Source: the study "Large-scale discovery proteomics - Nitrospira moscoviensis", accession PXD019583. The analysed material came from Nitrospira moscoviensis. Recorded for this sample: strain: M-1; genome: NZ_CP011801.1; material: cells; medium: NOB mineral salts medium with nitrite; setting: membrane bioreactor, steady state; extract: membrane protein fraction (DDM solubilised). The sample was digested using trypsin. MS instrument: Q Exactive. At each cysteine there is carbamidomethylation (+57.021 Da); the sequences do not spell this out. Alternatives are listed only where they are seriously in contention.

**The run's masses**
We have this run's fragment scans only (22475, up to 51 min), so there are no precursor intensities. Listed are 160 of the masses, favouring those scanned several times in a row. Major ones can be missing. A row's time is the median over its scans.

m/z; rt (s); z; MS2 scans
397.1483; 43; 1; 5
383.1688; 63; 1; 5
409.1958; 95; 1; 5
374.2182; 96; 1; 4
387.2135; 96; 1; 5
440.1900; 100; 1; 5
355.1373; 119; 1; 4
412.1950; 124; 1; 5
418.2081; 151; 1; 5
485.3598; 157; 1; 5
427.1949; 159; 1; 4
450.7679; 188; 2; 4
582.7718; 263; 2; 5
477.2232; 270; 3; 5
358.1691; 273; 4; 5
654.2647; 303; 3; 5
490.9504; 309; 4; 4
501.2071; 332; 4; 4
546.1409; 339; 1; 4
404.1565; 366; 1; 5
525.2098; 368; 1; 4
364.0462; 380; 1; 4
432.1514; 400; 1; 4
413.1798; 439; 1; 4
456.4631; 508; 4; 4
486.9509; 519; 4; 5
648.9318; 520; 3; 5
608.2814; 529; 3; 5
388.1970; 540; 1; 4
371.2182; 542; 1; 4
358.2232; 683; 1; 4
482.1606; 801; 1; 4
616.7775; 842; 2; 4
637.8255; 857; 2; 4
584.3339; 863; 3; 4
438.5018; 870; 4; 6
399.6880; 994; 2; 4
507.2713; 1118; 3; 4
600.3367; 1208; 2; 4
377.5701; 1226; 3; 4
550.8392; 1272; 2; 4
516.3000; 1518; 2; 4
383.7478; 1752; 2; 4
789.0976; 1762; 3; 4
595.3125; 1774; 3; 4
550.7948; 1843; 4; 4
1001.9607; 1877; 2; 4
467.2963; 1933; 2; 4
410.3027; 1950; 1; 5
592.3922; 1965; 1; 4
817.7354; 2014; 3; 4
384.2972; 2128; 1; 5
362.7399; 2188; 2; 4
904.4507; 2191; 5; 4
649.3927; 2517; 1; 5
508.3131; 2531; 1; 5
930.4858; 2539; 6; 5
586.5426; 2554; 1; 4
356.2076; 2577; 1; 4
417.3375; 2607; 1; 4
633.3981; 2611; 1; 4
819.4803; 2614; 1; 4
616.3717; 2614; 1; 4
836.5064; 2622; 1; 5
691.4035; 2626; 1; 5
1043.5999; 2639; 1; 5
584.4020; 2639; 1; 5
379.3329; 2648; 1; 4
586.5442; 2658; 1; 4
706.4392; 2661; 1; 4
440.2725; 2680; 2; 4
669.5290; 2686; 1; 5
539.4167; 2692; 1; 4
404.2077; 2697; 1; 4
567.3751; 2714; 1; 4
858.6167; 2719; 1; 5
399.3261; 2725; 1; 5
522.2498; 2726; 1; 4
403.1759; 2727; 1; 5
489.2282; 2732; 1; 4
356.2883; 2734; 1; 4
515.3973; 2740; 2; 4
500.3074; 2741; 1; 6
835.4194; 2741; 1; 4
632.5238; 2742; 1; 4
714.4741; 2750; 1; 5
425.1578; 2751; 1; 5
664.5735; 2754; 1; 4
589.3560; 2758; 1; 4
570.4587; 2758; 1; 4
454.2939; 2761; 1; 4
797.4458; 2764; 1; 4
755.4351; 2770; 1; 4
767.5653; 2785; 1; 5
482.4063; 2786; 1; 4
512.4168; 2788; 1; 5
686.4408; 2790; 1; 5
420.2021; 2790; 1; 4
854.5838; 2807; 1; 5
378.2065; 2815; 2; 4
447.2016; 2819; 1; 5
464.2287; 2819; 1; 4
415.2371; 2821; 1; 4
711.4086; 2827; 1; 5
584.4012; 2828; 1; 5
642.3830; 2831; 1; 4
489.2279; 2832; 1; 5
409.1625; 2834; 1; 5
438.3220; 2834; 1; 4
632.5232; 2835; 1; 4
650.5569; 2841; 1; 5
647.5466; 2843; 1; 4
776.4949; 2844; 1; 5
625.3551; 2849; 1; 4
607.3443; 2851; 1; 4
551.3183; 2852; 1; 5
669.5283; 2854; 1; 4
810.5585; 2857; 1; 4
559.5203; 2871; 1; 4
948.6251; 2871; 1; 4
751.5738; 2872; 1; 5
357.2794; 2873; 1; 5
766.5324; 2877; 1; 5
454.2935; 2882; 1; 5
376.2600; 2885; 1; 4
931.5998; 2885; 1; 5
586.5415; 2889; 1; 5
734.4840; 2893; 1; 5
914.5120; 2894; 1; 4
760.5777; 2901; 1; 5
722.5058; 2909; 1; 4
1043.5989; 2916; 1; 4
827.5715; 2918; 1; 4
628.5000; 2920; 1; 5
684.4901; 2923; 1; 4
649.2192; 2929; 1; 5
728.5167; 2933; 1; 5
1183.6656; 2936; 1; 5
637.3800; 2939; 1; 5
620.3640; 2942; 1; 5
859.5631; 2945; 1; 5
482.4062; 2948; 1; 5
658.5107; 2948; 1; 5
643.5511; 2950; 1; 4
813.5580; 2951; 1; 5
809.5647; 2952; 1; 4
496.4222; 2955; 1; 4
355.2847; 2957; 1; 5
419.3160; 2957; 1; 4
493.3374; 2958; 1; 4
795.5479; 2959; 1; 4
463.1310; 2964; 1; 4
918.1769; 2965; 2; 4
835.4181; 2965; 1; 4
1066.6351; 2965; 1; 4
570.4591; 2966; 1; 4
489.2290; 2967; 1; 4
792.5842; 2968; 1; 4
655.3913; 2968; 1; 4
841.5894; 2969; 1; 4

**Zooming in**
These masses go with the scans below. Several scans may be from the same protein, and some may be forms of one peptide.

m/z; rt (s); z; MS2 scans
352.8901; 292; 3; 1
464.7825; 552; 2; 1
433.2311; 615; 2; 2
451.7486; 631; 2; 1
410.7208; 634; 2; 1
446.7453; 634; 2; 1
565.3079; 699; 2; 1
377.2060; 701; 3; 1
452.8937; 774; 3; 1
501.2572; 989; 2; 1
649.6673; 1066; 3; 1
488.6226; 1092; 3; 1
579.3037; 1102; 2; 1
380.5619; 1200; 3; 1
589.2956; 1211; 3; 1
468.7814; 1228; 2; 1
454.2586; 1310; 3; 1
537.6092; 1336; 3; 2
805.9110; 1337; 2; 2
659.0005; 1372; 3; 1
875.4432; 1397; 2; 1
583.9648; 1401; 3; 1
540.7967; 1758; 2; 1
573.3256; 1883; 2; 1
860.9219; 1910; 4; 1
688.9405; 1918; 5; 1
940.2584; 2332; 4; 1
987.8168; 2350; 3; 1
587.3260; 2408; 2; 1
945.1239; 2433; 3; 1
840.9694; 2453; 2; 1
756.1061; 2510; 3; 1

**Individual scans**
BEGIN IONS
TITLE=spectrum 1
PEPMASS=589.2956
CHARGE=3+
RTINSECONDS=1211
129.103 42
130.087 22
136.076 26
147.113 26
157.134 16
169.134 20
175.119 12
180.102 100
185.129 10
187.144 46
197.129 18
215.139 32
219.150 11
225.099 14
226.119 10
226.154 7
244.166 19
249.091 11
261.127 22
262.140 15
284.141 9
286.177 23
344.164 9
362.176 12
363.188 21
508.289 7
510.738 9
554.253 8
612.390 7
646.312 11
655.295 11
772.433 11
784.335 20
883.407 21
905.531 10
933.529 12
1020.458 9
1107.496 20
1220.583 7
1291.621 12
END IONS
Possible peptides:
- IM(+15.99)TIAISHVEYETDK - 99%
Marked peaks: 147.113 -> y1, 262.140 -> y2, 363.188 -> y3, 655.295 -> y5, 784.335 -> y6, 883.407 -> y7, 1020.458 -> y8, 510.738 -> y8^2, 1107.496 -> y9, 554.253 -> y9^2, 1220.583 -> y10, 1291.621 -> y11, 646.312 -> y11^2, 261.127 -> b2, 362.176 -> b3, 129.103 -> y1-H2O, 130.087 -> y1-NH3, 197.129 -> b2-CH4SO, 344.164 -> b3-H2O, 286.177 -> int. TIA, 136.076 -> Imm-Y

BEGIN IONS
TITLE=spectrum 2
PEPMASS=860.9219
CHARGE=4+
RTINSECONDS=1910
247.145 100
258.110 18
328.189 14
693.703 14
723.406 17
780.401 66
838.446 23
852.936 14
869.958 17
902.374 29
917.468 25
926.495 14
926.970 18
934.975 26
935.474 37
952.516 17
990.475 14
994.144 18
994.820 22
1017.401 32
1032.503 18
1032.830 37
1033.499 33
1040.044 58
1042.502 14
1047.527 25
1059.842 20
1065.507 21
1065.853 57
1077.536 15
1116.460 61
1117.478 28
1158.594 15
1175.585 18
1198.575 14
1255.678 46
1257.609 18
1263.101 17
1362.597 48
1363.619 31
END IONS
Possible peptides:
- FVVN(+0.98)GERWEEDPLNLERVPNEHGSFNSLR - 80%
Marked peaks: 780.401 -> y7, 917.468 -> y8, 1257.609 -> y11, 934.975 -> y16^2, 1040.044 -> y18^2, 693.703 -> y18^3, 994.144 -> y25^3, 1032.503 -> y26^3, 1065.507 -> y27^3, 247.145 -> b2, 1362.597 -> b11, 935.474 -> y16^2 isotope, 1032.830 -> y26^3 isotope

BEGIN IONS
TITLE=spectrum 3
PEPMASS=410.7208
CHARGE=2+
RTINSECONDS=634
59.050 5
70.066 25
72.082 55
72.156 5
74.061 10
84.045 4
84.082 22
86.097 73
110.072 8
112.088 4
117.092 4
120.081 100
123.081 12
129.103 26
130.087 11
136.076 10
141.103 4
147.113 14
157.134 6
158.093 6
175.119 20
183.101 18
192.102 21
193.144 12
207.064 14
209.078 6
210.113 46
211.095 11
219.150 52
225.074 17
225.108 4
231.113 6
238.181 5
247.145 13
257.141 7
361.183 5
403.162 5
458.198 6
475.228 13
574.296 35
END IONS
Possible peptides:
- FVVNGER - 98%
Marked peaks: 175.119 -> y1, 361.183 -> y3, 475.228 -> y4, 574.296 -> y5, 247.145 -> b2, 158.093 -> y1-NH3, 458.198 -> y4-NH3, 219.150 -> a2, 72.082 -> Imm-V, 84.045 -> Imm-E-H2O, 112.088 -> Imm-R-NH3, 120.081 -> Imm-F

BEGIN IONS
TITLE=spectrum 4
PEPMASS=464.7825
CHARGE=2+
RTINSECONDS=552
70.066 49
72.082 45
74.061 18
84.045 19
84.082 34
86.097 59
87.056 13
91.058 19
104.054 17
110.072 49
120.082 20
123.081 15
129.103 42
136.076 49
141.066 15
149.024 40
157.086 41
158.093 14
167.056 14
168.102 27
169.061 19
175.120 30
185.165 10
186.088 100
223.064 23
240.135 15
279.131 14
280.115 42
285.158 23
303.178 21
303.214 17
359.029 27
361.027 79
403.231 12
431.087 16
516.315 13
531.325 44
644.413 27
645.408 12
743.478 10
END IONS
Possible peptides:
- ANVLLDRK - 99%
Marked peaks: 303.214 -> y2, 531.325 -> y4, 644.413 -> y5, 743.478 -> y6, 186.088 -> b2, 285.158 -> b3, 129.103 -> y1-H2O, 169.061 -> b2-NH3, 158.093 -> a2, 72.082 -> Imm-V, 84.082 -> Imm-K-NH3, 86.097 -> Imm-L/I, 87.056 -> Imm-N

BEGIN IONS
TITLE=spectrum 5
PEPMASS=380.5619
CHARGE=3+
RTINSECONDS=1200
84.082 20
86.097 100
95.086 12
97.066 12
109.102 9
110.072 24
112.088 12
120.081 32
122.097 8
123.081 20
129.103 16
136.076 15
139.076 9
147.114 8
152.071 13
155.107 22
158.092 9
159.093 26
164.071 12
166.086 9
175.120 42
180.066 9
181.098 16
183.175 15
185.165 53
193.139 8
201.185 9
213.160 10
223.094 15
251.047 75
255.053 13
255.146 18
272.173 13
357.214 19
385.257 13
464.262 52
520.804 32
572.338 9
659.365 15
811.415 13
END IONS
Possible peptides:
- VLVDRVWPR - 99%
Marked peaks: 175.120 -> y1, 272.173 -> y2, 357.214 -> y5^2, 464.262 -> y7^2, 520.804 -> y8^2, 213.160 -> b2, 158.092 -> y1-NH3, 255.146 -> y2-NH3, 811.415 -> y6-NH3, 185.165 -> a2, 86.097 -> Imm-L/I, 112.088 -> Imm-R-NH3, 159.093 -> Imm-W

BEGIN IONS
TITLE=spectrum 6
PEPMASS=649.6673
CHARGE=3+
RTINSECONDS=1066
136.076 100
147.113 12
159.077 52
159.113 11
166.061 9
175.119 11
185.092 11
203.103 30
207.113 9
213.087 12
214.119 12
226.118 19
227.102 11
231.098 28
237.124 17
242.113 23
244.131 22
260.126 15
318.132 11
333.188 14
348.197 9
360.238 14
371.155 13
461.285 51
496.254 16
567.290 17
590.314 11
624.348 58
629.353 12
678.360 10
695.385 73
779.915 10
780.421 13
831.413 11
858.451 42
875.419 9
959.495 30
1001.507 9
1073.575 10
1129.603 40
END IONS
Possible peptides:
- SATESVDKGLTYAYTGRK - 99%
Marked peaks: 147.113 -> y1, 360.238 -> y3, 461.285 -> y4, 624.348 -> y5, 695.385 -> y6, 348.197 -> y6^2, 858.451 -> y7, 959.495 -> y8, 1129.603 -> y10, 629.353 -> y11^2, 779.915 -> y14^2, 159.077 -> b2, 260.126 -> b3, 875.419 -> b9, 678.360 -> y6-NH3, 242.113 -> b3-H2O, 371.155 -> b4-H2O, 203.103 -> int. TE-CO, 213.087 -> int. TE-H2O, 231.098 -> int. TE, 244.131 -> int. DK, 318.132 -> int. TES, 136.076 -> Imm-Y, 780.421 -> y14^2 isotope

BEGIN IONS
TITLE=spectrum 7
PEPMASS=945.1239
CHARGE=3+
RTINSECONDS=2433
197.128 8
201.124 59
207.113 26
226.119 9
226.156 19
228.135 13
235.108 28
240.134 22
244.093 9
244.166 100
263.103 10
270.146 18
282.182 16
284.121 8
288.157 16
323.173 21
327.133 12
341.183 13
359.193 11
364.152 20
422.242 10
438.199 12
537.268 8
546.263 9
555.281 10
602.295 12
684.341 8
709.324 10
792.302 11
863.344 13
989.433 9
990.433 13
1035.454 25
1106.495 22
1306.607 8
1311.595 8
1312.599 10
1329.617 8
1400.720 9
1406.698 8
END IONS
Possible peptides:
- TVSFEYFDPAATVVTVAGDFNGWDPK - 90%
Marked peaks: 244.166 -> y2, 359.193 -> y3, 602.295 -> y5, 1035.454 -> y9, 1106.495 -> y10, 1306.607 -> y12, 201.124 -> b2, 288.157 -> b3, 989.433 -> b8, 1329.617 -> b12, 226.156 -> y2-H2O, 341.183 -> y3-H2O, 270.146 -> b3-H2O, 546.263 -> b5-H2O, 709.324 -> b6-H2O, 1311.595 -> b12-H2O, 207.113 -> int. SF-CO, 228.135 -> int. VAG, 235.108 -> int. SF, 240.134 -> int. PAA, 244.093 -> int. AGD, 263.103 -> int. FD, 364.152 -> int. SFE, 1312.599 -> b12-H2O isotope

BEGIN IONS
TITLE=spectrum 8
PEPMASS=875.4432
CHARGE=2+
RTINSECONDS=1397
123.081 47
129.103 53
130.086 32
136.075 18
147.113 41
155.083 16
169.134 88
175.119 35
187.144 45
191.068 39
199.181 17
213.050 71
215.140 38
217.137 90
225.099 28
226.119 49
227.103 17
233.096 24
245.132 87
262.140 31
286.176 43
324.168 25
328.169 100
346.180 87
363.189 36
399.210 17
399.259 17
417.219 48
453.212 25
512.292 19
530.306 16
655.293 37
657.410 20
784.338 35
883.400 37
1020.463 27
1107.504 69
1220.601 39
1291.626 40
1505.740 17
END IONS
Compared with scan 1, the neutral mass is about 15.99 Da lighter. Recurring here: that scan's y2, y3, y5, y6, y7, y8, y9 and y11. Shifted by that mass: scan 1's b2 to 245.132, b3 to 346.180.
Possible peptides:
- IMTIAISHVEYETDK - 99%
Marked peaks: 147.113 -> y1, 262.140 -> y2, 363.189 -> y3, 655.293 -> y5, 784.338 -> y6, 883.400 -> y7, 1020.463 -> y8, 1107.504 -> y9, 1291.626 -> y11, 1505.740 -> y13, 245.132 -> b2, 346.180 -> b3, 530.306 -> b5, 129.103 -> y1-H2O, 130.086 -> y1-NH3, 328.169 -> b3-H2O, 512.292 -> b5-H2O, 217.137 -> a2, 187.144 -> int. TI-CO, 215.140 -> int. TI, 225.099 -> int. SH, 233.096 -> int. MT, 286.176 -> int. TIA, 324.168 -> int. SHV, 399.259 -> int. TIAI, 417.219 -> int. MTIA, 453.212 -> int. SHVE, 136.075 -> Imm-Y

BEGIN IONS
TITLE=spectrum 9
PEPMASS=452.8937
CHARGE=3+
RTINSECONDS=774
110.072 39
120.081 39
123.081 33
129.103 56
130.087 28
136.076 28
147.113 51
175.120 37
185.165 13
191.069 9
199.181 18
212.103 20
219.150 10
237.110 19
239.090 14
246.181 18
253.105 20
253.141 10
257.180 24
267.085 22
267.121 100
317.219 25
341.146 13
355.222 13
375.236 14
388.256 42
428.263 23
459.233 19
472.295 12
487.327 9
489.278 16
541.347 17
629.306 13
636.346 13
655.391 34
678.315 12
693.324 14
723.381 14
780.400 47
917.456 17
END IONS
Possible peptides:
- VPNEHGSFNSLR - 99%
Marked peaks: 175.120 -> y1, 375.236 -> y3, 489.278 -> y4, 636.346 -> y5, 723.381 -> y6, 780.400 -> y7, 917.456 -> y8, 459.233 -> y8^2, 629.306 -> y11^2, 341.146 -> int. PNE, 110.072 -> Imm-H, 120.081 -> Imm-F

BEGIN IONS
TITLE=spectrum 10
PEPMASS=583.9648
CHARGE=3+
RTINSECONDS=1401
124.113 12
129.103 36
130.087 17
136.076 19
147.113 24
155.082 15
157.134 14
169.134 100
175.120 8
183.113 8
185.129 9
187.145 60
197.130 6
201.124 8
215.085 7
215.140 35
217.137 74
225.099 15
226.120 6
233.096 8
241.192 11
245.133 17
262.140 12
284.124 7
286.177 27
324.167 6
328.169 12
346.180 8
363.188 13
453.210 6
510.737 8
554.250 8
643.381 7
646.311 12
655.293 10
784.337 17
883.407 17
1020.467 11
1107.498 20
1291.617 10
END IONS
The same neutral mass as scan 8, in a different charge state and at about the same time. Recurring here: that scan's y2, y3, y5, y6, y7, y8, y9 and y11.
Possible peptides:
- IMTIAISHVEYETDK - 99%
Marked peaks: 147.113 -> y1, 262.140 -> y2, 363.188 -> y3, 655.293 -> y5, 784.337 -> y6, 883.407 -> y7, 1020.467 -> y8, 510.737 -> y8^2, 1107.498 -> y9, 554.250 -> y9^2, 1291.617 -> y11, 646.311 -> y11^2, 245.133 -> b2, 346.180 -> b3, 643.381 -> b6, 129.103 -> y1-H2O, 130.087 -> y1-NH3, 328.169 -> b3-H2O, 217.137 -> a2, 157.134 -> int. IA-CO, 183.113 -> int. IS-H2O, 185.129 -> int. IA, 187.145 -> int. TI-CO, 197.130 -> int. TI-H2O, 201.124 -> int. IS, 215.085 -> int. MT-H2O, 215.140 -> int. TI, 225.099 -> int. SH, 233.096 -> int. MT, 286.177 -> int. TIA, 324.167 -> int. SHV, 453.210 -> int. SHVE, 136.076 -> Imm-Y

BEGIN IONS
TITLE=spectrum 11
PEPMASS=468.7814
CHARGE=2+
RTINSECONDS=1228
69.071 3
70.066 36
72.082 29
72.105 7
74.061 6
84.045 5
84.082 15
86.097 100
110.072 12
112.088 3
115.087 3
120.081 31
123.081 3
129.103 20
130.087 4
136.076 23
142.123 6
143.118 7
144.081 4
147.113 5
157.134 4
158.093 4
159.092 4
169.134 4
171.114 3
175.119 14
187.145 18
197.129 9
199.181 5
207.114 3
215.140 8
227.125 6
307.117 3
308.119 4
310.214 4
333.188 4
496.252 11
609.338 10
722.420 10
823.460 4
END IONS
Possible peptides:
- ITLLYSAR - 99%
Marked peaks: 175.119 -> y1, 333.188 -> y3, 496.252 -> y4, 609.338 -> y5, 722.420 -> y6, 823.460 -> y7, 215.140 -> b2, 158.093 -> y1-NH3, 197.129 -> b2-H2O, 310.214 -> b3-H2O, 187.145 -> a2, 74.061 -> Imm-T, 86.097 -> Imm-L/I, 112.088 -> Imm-R-NH3, 136.076 -> Imm-Y

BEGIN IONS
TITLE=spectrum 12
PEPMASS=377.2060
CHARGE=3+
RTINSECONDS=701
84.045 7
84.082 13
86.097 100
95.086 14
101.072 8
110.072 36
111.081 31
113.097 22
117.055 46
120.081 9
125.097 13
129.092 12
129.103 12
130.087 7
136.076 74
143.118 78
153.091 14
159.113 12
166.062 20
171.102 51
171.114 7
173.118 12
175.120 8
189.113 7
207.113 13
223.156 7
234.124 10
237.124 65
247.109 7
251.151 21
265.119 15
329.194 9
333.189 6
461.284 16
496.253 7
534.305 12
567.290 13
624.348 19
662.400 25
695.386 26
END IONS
Compared with scan 6, the neutral mass is about 817.38 Da lighter. Shared peaks include that scan's y4, y5 and y6.
Possible peptides:
- GLTYAYTGRK - 90%
Marked peaks: 461.284 -> y4, 624.348 -> y5, 695.386 -> y6, 171.114 -> b2, 129.103 -> y1-H2O, 130.087 -> y1-NH3, 143.118 -> a2, 84.082 -> Imm-K-NH3, 86.097 -> Imm-L/I, 136.076 -> Imm-Y

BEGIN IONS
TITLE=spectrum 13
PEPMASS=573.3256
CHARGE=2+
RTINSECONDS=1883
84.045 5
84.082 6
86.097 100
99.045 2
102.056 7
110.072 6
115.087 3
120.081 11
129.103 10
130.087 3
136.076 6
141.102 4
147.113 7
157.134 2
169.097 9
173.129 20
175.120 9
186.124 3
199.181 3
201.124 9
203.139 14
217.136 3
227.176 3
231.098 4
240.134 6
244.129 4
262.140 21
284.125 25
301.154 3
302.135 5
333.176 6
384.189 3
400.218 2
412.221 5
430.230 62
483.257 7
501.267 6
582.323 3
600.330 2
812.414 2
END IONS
Possible peptides:
- TVGSGVVTEILA - 90%
Marked peaks: 203.139 -> y2, 201.124 -> b2, 501.267 -> b6, 600.330 -> b7, 240.134 -> b3-H2O, 384.189 -> b5-H2O, 483.257 -> b6-H2O, 582.323 -> b7-H2O, 812.414 -> b9-H2O, 173.129 -> a2, 199.181 -> int. IL-CO, 227.176 -> int. IL, 231.098 -> int. TE, 244.129 -> int. VGS, 84.045 -> Imm-E-H2O, 86.097 -> Imm-L/I, 102.056 -> Imm-E

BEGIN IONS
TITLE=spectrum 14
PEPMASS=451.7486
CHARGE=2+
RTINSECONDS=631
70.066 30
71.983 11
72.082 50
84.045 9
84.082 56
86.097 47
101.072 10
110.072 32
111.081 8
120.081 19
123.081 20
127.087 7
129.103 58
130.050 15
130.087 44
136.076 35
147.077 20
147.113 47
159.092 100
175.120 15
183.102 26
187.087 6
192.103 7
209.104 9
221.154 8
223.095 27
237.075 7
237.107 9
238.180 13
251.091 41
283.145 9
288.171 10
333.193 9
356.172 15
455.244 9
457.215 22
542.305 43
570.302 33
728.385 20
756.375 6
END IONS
Possible peptides:
- RDAGGLWK - 90%
Marked peaks: 147.113 -> y1, 333.193 -> y2, 457.215 -> b5, 570.302 -> b6, 756.375 -> b7, 129.103 -> y1-H2O, 130.087 -> y1-NH3, 542.305 -> a6, 728.385 -> a7, 84.082 -> Imm-K-NH3, 86.097 -> Imm-L/I, 159.092 -> Imm-W

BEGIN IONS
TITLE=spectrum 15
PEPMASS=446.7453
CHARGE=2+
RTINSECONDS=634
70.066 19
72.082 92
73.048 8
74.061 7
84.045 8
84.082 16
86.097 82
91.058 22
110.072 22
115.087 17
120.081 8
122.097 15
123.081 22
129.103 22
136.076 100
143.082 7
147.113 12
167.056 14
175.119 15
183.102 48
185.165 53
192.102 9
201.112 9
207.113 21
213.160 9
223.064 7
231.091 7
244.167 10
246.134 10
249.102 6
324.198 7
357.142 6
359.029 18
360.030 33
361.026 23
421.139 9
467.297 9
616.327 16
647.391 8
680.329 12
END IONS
Possible peptides:
- VLSDM(+15.99)AIK - 90%
Marked peaks: 147.113 -> y1, 680.329 -> y6, 213.160 -> b2, 129.103 -> y1-H2O, 616.327 -> y6-CH4SO, 185.165 -> a2, 421.139 -> int. SDM(+15.99)A, 72.082 -> Imm-V, 84.082 -> Imm-K-NH3, 86.097 -> Imm-L/I

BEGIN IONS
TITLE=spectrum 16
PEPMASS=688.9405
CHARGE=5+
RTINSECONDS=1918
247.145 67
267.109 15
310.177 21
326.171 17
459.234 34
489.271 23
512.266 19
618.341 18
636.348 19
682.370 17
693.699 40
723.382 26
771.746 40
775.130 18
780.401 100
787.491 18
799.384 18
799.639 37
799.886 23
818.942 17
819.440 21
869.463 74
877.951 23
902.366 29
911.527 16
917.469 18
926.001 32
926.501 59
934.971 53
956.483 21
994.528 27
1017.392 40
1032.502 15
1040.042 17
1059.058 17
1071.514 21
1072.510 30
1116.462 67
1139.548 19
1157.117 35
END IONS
Against scan 9, this peptide measures about 2084.01 Da heavier. Recurring here: scan 9's y5, y6, y7, y8 and y8^2.
Possible peptides:
- FVVN(+0.98)GERWEEDPLNLERVPNEHGSFNSLR - 85%
Marked peaks: 636.348 -> y5, 723.382 -> y6, 780.401 -> y7, 917.469 -> y8, 459.234 -> y8^2, 877.951 -> y15^2, 934.971 -> y16^2, 1040.042 -> y18^2, 693.699 -> y18^3, 1032.502 -> y26^3, 247.145 -> b2, 618.341 -> y5-H2O, 326.171 -> int. DPL

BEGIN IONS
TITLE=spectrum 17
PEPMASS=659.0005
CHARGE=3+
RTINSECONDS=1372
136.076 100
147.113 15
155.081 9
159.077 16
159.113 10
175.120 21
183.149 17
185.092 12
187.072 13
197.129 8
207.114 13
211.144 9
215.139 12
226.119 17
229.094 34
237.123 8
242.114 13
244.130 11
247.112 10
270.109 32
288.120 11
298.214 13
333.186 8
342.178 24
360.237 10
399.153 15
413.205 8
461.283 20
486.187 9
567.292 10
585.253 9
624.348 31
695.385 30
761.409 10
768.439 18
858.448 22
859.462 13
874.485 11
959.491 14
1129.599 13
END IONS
Compared with scan 6, this peptide measures about 28.00 Da heavier. Shared peaks include scan 6's y1, y3, y4, y5, y6, y7, y8 and y10. Shifted by that mass: that scan's b2 to 187.072, b3 to 288.120.
Possible peptides:
- (+27.99)-SATESVDKGLTYAYTGRK - 85%
Marked peaks: 147.113 -> y1, 360.237 -> y3, 461.283 -> y4, 624.348 -> y5, 695.385 -> y6, 858.448 -> y7, 959.491 -> y8, 1129.599 -> y10, 187.072 -> b2, 288.120 -> b3, 270.109 -> b3-H2O, 399.153 -> b4-H2O, 486.187 -> b5-H2O, 585.253 -> b6-H2O, 159.077 -> a2, 197.129 -> int. LT-H2O, 215.139 -> int. LT, 244.130 -> int. DK, 136.076 -> Imm-Y

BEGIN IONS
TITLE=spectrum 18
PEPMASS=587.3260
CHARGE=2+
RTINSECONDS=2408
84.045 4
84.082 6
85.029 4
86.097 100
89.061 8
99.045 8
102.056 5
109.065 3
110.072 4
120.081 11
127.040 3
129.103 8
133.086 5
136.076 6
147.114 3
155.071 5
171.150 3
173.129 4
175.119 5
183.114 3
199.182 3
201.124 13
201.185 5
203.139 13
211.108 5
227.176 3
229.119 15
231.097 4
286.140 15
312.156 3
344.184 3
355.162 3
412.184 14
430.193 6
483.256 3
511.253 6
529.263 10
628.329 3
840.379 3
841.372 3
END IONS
Possible peptides: unassigned

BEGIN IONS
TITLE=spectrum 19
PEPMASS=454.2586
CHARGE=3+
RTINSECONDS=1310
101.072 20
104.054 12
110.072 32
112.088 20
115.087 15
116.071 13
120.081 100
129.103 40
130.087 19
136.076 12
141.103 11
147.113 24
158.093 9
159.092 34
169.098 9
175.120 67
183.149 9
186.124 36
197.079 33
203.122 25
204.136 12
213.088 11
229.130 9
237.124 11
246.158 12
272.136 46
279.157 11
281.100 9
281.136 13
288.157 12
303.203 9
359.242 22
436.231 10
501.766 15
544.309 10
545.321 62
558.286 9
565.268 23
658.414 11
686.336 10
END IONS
Possible peptides:
- RDFRQLWIAR - 99%
Marked peaks: 175.120 -> y1, 246.158 -> y2, 359.242 -> y3, 545.321 -> y4, 272.136 -> b2, 288.157 -> b4^2, 501.766 -> b7^2, 158.093 -> y1-NH3, 229.130 -> y2-NH3, 558.286 -> b4-NH3, 686.336 -> b5-NH3, 101.072 -> Imm-Q, 112.088 -> Imm-R-NH3, 120.081 -> Imm-F, 159.092 -> Imm-W

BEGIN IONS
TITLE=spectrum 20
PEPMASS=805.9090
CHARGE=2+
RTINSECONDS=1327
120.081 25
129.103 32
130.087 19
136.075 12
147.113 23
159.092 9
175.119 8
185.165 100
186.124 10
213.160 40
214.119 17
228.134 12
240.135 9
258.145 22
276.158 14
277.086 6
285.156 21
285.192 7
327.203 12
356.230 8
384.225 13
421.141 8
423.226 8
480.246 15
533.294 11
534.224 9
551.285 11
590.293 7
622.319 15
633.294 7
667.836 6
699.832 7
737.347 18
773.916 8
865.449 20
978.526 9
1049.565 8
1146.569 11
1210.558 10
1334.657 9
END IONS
Possible peptides:
- VLSDM(+15.99)AIKDAAGFEK - 99%
Marked peaks: 147.113 -> y1, 276.158 -> y2, 423.226 -> y3, 480.246 -> y4, 551.285 -> y5, 622.319 -> y6, 737.347 -> y7, 865.449 -> y8, 978.526 -> y9, 1049.565 -> y10, 699.832 -> y13^2, 213.160 -> b2, 633.294 -> b6, 129.103 -> y1-H2O, 130.087 -> y1-NH3, 258.145 -> y2-H2O, 590.293 -> y11-NH3^2, 1334.657 -> y13-CH4SO, 667.836 -> y13-CH4SO^2, 185.165 -> a2, 773.916 -> p-CH4SO^2, 421.141 -> int. SDM(+15.99)A, 120.081 -> Imm-F

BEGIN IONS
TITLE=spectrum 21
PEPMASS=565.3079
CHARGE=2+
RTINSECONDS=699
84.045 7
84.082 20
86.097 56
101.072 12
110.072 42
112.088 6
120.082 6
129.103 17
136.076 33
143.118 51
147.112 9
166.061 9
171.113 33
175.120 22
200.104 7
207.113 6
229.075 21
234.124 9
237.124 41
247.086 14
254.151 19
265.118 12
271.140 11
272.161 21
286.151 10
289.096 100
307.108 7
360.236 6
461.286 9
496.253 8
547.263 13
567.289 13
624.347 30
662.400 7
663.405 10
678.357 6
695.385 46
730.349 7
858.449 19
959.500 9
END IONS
The same neutral mass as scan 12, in a different charge state and at about the same time. The peaks in common include scan 12's b2, y4, y5 and y6.
Possible peptides:
- GLTYAYTGRK - 99%
Marked peaks: 147.112 -> y1, 360.236 -> y3, 461.286 -> y4, 624.347 -> y5, 695.385 -> y6, 858.449 -> y7, 959.500 -> y8, 171.113 -> b2, 272.161 -> b3, 129.103 -> y1-H2O, 678.357 -> y6-NH3, 254.151 -> b3-H2O, 143.118 -> a2, 237.124 -> int. TY-CO, 265.118 -> int. TY, 84.082 -> Imm-K-NH3, 86.097 -> Imm-L/I, 112.088 -> Imm-R-NH3, 136.076 -> Imm-Y

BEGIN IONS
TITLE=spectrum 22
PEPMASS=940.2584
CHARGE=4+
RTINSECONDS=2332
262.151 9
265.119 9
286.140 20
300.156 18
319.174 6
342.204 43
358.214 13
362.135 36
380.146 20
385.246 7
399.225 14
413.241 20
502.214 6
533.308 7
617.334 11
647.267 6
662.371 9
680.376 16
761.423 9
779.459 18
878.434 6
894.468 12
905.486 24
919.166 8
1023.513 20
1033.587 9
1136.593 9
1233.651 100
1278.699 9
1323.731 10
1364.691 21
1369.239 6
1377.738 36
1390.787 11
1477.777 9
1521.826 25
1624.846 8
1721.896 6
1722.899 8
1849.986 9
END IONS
Possible peptides:
- LLDAVDTYIPTPQRPIDKPFLMPIEDVFTISGR - 99%
Marked peaks: 319.174 -> y3, 533.308 -> y5, 680.376 -> y6, 894.468 -> y8, 1023.513 -> y9, 1136.593 -> y10, 1233.651 -> y11, 617.334 -> y11^2, 1364.691 -> y12, 1477.777 -> y13, 1624.846 -> y14, 1721.896 -> y15, 1849.986 -> y16, 1278.699 -> y22^2, 1377.738 -> y24^2, 342.204 -> b3, 413.241 -> b4, 662.371 -> y6-H2O, 1369.239 -> y24-NH3^2, 385.246 -> a4, 265.119 -> int. TY, 286.140 -> int. DAV, 300.156 -> int. LDA, 358.214 -> int. PFL, 362.135 -> int. DTY-H2O, 380.146 -> int. DTY, 399.225 -> int. LDAV, 1722.899 -> y15 isotope

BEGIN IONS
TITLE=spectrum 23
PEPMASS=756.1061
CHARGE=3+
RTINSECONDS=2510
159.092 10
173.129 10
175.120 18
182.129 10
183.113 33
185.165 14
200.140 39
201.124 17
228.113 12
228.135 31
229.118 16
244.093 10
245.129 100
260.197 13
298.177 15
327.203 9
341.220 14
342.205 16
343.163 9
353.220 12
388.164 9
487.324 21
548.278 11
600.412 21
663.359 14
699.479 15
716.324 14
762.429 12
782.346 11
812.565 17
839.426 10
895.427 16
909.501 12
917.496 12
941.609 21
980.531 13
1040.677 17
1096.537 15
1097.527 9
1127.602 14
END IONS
Possible peptides:
- QVGISKNEAADIVELVLNLLK - 90%
Marked peaks: 260.197 -> y2, 487.324 -> y4, 600.412 -> y5, 699.479 -> y6, 812.565 -> y7, 941.609 -> y8, 1040.677 -> y9, 228.135 -> b2, 663.359 -> b13^2, 839.426 -> b8-NH3, 980.531 -> b10-H2O, 1096.537 -> b11-NH3, 548.278 -> b11-H2O^2, 200.140 -> a2, 327.203 -> int. VLN, 341.220 -> int. LNL, 342.205 -> int. IVE

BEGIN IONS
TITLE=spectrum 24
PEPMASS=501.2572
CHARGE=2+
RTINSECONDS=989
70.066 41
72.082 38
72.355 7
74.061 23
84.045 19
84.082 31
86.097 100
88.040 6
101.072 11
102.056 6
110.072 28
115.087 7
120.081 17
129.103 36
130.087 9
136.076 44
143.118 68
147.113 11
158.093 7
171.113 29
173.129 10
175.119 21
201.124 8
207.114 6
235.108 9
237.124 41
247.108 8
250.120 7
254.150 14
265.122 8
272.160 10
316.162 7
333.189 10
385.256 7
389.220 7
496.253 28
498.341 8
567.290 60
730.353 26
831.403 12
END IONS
Compared with scan 12, the neutral mass is about 128.10 Da lighter. The peaks in common include scan 12's b2. Moved by the same mass: that scan's y4 to 333.189 (y3 here), y5 to 496.253 (y4 here), y6 to 567.290 (y5 here).
Possible peptides:
- GLTYAYTGR - 99%
Marked peaks: 175.119 -> y1, 333.189 -> y3, 496.253 -> y4, 567.290 -> y5, 730.353 -> y6, 831.403 -> y7, 171.113 -> b2, 272.160 -> b3, 158.093 -> y1-NH3, 316.162 -> y3-NH3, 254.150 -> b3-H2O, 143.118 -> a2, 207.114 -> int. YA-CO, 235.108 -> int. YA, 74.061 -> Imm-T, 86.097 -> Imm-L/I, 136.076 -> Imm-Y

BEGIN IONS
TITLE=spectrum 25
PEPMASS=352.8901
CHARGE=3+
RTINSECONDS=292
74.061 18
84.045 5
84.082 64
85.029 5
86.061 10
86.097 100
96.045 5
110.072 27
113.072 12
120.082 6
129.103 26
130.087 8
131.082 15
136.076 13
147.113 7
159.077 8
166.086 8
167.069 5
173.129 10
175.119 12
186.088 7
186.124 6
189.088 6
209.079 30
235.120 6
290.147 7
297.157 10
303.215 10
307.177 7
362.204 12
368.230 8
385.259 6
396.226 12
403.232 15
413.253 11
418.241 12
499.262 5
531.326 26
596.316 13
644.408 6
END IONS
Compared with scan 4, the neutral mass is about 128.10 Da heavier. Recurring here: scan 4's y2, y4 and y5. Moved by the same mass: that scan's b3 to 413.253 (b4 here).
Possible peptides:
- KANVLLDRK - 99%
Marked peaks: 147.113 -> y1, 74.061 -> y1^2, 303.215 -> y2, 418.241 -> y3, 531.326 -> y4, 644.408 -> y5, 413.253 -> b4, 129.103 -> y1-H2O, 130.087 -> y1-NH3, 297.157 -> b3-NH3, 396.226 -> b4-NH3, 385.259 -> a4, 84.082 -> Imm-K-NH3, 86.097 -> Imm-L/I

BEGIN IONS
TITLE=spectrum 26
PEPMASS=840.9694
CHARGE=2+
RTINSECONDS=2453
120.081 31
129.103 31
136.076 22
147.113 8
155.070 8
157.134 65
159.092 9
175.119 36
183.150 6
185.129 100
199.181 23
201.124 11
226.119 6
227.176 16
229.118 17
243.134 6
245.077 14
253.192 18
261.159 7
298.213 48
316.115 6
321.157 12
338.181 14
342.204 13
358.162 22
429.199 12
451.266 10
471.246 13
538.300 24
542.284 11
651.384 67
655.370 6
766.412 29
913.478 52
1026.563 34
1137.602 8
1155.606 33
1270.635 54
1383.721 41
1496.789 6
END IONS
Possible peptides:
- ALILDELFDLSLYR - 99%
Marked peaks: 175.119 -> y1, 338.181 -> y2, 451.266 -> y3, 538.300 -> y4, 651.384 -> y5, 766.412 -> y6, 913.478 -> y7, 1026.563 -> y8, 1155.606 -> y9, 1270.635 -> y10, 1383.721 -> y11, 185.129 -> b2, 298.213 -> b3, 655.370 -> b6, 321.157 -> y2-NH3, 1137.602 -> y9-H2O, 157.134 -> a2, 199.181 -> int. LI-CO, 201.124 -> int. LS, 227.176 -> int. LI, 229.118 -> int. LD, 243.134 -> int. EL, 245.077 -> int. DE, 261.159 -> int. LF, 342.204 -> int. ILD, 358.162 -> int. LDE, 471.246 -> int. ILDE, 120.081 -> Imm-F, 136.076 -> Imm-Y

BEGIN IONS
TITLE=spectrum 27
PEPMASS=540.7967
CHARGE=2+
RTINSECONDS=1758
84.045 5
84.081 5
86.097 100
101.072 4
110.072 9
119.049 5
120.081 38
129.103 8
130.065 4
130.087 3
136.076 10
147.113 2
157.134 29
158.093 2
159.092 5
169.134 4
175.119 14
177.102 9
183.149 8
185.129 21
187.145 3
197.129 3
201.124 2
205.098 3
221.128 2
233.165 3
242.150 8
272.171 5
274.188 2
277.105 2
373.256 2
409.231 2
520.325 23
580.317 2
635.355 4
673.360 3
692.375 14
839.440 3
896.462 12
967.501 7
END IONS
Possible peptides:
- IAGFGN(+0.98)FVVR - 99%
Marked peaks: 175.119 -> y1, 274.188 -> y2, 373.256 -> y3, 520.325 -> y4, 635.355 -> y5, 692.375 -> y6, 839.440 -> y7, 896.462 -> y8, 967.501 -> y9, 185.129 -> b2, 242.150 -> b3, 158.093 -> y1-NH3, 157.134 -> a2, 177.102 -> int. GF-CO, 205.098 -> int. GF, 86.097 -> Imm-L/I, 120.081 -> Imm-F

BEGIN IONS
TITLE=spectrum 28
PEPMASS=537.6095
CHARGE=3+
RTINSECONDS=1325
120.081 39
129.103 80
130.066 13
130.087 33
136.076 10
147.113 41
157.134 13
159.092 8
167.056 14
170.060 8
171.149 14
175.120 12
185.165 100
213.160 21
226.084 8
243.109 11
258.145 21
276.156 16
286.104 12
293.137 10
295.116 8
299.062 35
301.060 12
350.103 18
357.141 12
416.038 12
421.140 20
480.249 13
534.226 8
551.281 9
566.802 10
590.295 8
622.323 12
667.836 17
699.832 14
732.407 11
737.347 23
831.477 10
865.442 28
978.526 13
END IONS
Same neutral mass as scan 20, in a different charge state and at about the same time. Shared peaks include scan 20's y2, y4, y5, y6, y7, y8, y9 and y13^2.
Possible peptides:
- VLSDM(+15.99)AIKDAAGFEK - 99%
Marked peaks: 147.113 -> y1, 276.156 -> y2, 480.249 -> y4, 551.281 -> y5, 622.323 -> y6, 737.347 -> y7, 865.442 -> y8, 978.526 -> y9, 699.832 -> y13^2, 213.160 -> b2, 129.103 -> y1-H2O, 130.087 -> y1-NH3, 258.145 -> y2-H2O, 130.066 -> y2-NH3^2, 590.295 -> y11-NH3^2, 667.836 -> y13-CH4SO^2, 185.165 -> a2, 350.103 -> int. SDM(+15.99), 421.140 -> int. SDM(+15.99)A, 120.081 -> Imm-F

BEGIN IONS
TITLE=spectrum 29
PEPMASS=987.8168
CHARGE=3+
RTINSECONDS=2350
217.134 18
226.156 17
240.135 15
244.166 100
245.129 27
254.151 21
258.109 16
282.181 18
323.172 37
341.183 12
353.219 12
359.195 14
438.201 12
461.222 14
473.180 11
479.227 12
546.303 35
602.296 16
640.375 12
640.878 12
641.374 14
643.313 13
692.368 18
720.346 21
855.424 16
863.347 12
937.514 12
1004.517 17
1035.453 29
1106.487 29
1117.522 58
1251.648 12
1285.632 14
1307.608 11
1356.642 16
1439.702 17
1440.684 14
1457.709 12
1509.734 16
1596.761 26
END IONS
Relative to scan 7, the neutral mass is about 128.08 Da heavier. Recurring here: scan 7's y2, y3, y5, y9 and y10. Shifted by that mass: scan 7's b8 to 1117.522 (b9 here), b12 to 1457.709 (b13 here).
Possible peptides:
- KTVSFEYFDPAATVVTVAGDFNGWDPK - 90%
Marked peaks: 244.166 -> y2, 359.195 -> y3, 602.296 -> y5, 1035.453 -> y9, 1106.487 -> y10, 692.368 -> b6, 855.424 -> b7, 1117.522 -> b9, 1285.632 -> b11, 643.313 -> b11^2, 1356.642 -> b12, 1457.709 -> b13, 226.156 -> y2-H2O, 341.183 -> y3-H2O, 546.303 -> b5-NH3, 1439.702 -> b13-H2O, 1440.684 -> b13-NH3, 720.346 -> b13-H2O^2, 240.135 -> int. PAA, 473.180 -> int. NGWD

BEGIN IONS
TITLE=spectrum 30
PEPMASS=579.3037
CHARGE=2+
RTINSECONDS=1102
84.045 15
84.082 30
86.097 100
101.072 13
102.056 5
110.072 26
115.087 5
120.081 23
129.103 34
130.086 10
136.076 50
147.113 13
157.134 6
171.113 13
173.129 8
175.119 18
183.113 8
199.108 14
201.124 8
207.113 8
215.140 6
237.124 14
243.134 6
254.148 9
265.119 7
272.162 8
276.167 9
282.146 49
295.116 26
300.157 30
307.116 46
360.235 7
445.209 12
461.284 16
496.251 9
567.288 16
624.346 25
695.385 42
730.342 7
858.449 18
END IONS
Against scan 21, this peptide measures about 27.99 Da heavier. Shared peaks include scan 21's y1, y3, y4, y5, y6 and y7. Shifted by that mass: that scan's b2 to 199.108, b3 to 300.157.
Possible peptides:
- (+27.99)-GLTYAYTGRK - 85%
Marked peaks: 147.113 -> y1, 360.235 -> y3, 461.284 -> y4, 624.346 -> y5, 695.385 -> y6, 858.449 -> y7, 199.108 -> b2, 300.157 -> b3, 129.103 -> y1-H2O, 130.086 -> y1-NH3, 282.146 -> b3-H2O, 445.209 -> b4-H2O, 171.113 -> a2, 272.162 -> a3, 215.140 -> int. LT, 237.124 -> int. TY-CO, 265.119 -> int. TY, 84.082 -> Imm-K-NH3, 86.097 -> Imm-L/I, 136.076 -> Imm-Y

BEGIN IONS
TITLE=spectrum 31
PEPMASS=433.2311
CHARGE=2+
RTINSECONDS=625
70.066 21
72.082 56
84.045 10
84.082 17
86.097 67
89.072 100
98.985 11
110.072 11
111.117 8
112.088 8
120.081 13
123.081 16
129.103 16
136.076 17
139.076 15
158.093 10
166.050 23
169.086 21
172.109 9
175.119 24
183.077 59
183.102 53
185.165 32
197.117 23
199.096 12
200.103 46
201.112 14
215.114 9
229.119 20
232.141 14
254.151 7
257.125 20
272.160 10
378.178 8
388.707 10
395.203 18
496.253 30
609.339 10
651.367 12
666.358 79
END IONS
Possible peptides:
- AQGLTYGR - 99%
Marked peaks: 175.119 -> y1, 232.141 -> y2, 395.203 -> y3, 496.253 -> y4, 609.339 -> y5, 666.358 -> y6, 200.103 -> b2, 257.125 -> b3, 158.093 -> y1-NH3, 215.114 -> y2-NH3, 378.178 -> y3-NH3, 388.707 -> y7-H2O^2, 183.077 -> b2-NH3, 172.109 -> a2, 254.151 -> int. GLT-H2O, 272.160 -> int. GLT, 84.045 -> Imm-Q-NH3, 86.097 -> Imm-L/I, 112.088 -> Imm-R-NH3, 136.076 -> Imm-Y

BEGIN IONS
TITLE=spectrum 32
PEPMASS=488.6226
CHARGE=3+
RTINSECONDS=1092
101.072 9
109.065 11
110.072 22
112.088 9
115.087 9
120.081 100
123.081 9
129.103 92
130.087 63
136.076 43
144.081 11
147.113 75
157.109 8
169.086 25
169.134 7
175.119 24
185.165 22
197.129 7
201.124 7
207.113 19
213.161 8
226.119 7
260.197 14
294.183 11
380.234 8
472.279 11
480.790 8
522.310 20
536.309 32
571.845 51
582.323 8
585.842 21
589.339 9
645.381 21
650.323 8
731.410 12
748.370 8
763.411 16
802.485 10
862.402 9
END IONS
Possible peptides:
- RVVTFRPSQVFK - 90%
Marked peaks: 147.113 -> y1, 294.183 -> y2, 197.129 -> y3^2, 380.234 -> b6^2, 472.279 -> b8^2, 536.309 -> b9^2, 585.842 -> b10^2, 129.103 -> y1-H2O, 130.087 -> y1-NH3, 201.124 -> int. VT, 101.072 -> Imm-Q, 112.088 -> Imm-R-NH3, 120.081 -> Imm-F

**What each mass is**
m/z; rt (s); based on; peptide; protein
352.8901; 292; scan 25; KANVLLDRK; rplT
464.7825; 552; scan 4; ANVLLDRK; rplT
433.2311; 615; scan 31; AQGLTYGR; rplT
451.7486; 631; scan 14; RDAGGLWK; CBM20 domain-containing protein (A0A0K2GH50)
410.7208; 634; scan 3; FVVNGER; CBM20 domain-containing protein (A0A0K2GH50)
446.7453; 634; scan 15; VLSDM(+15.99)AIK; rplT
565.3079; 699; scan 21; GLTYAYTGRK; rplT
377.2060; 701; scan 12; GLTYAYTGRK; rplT
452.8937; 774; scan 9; VPNEHGSFNSLR; CBM20 domain-containing protein (A0A0K2GH50)
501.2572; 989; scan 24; GLTYAYTGR; rplT
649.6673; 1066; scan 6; SATESVDKGLTYAYTGRK; rplT
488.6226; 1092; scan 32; RVVTFRPSQVFK; ihfA
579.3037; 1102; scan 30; (+27.99)-GLTYAYTGRK; rplT
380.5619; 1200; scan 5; VLVDRVWPR; Uroporphyrin-III C-methyltransferase (A0A0K2GBW9)
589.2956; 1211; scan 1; IM(+15.99)TIAISHVEYETDK; tufB
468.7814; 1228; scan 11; ITLLYSAR; Uroporphyrin-III C-methyltransferase (A0A0K2GBW9)
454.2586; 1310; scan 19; RDFRQLWIAR; rplT
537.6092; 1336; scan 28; VLSDM(+15.99)AIKDAAGFEK; rplT
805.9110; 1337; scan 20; VLSDM(+15.99)AIKDAAGFEK; rplT
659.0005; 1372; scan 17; (+27.99)-SATESVDKGLTYAYTGRK; rplT
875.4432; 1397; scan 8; IMTIAISHVEYETDK; tufB
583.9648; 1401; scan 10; IMTIAISHVEYETDK; tufB
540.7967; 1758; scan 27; IAGFGN(+0.98)FVVR; ihfA
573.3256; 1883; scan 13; TVGSGVVTEILA; tufB
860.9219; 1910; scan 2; FVVN(+0.98)GERWEEDPLNLERVPNEHGSFNSLR (uncertain); CBM20 domain-containing protein (A0A0K2GH50), if the peptide is right
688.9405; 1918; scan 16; FVVN(+0.98)GERWEEDPLNLERVPNEHGSFNSLR; CBM20 domain-containing protein (A0A0K2GH50)
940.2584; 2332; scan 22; LLDAVDTYIPTPQRPIDKPFLMPIEDVFTISGR; tufB
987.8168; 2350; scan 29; KTVSFEYFDPAATVVTVAGDFNGWDPK; CBM20 domain-containing protein (A0A0K2GH50)
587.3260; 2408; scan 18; unknown; -
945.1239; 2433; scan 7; TVSFEYFDPAATVVTVAGDFNGWDPK; CBM20 domain-containing protein (A0A0K2GH50)
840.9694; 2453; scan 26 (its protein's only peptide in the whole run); ALILDELFDLSLYR; Rubrerythrin diiron-binding domain-containing protein (A0A0K2G951) (rests on one peptide)
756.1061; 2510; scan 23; QVGISKNEAADIVELVLNLLK; ihfA

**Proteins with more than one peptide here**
- Scans 1, 8, 10, 13 and 22: 3 peptides of Elongation factor Tu (tufB, A0A0K2G9S8). These scans cover residues 65-79, 199-231 and 390-401 of its 401 residues.
- Scans 3, 7, 9, 14, 16 and 29: 6 peptides of CBM20 domain-containing protein (NITMOv2_3879, A0A0K2GH50). These scans cover residues 14-40, 46-53 and 67-95 of its 98 residues. Scan 2 may belong here too.
- Scans 4, 6, 12, 15, 17, 19, 20, 21, 24, 25, 28, 30 and 31: 9 peptides of Large ribosomal subunit protein bL20 (rplT, A0A0K2G7B9). These scans cover residues 34-51, 55-64, 71-78 and 85-108 of its 122 residues.
- Scans 5 and 11: 2 peptides of Uroporphyrin-III C-methyltransferase (NITMOv2_2023, A0A0K2GBW9). These scans cover residues 20-28 and 91-98 of its 124 residues.
- Scans 23, 27 and 32: 3 peptides of Integration host factor subunit alpha (ihfA, A0A0K2GJN3). These scans cover residues 13-33, 44-53 and 75-86 of its 91 residues.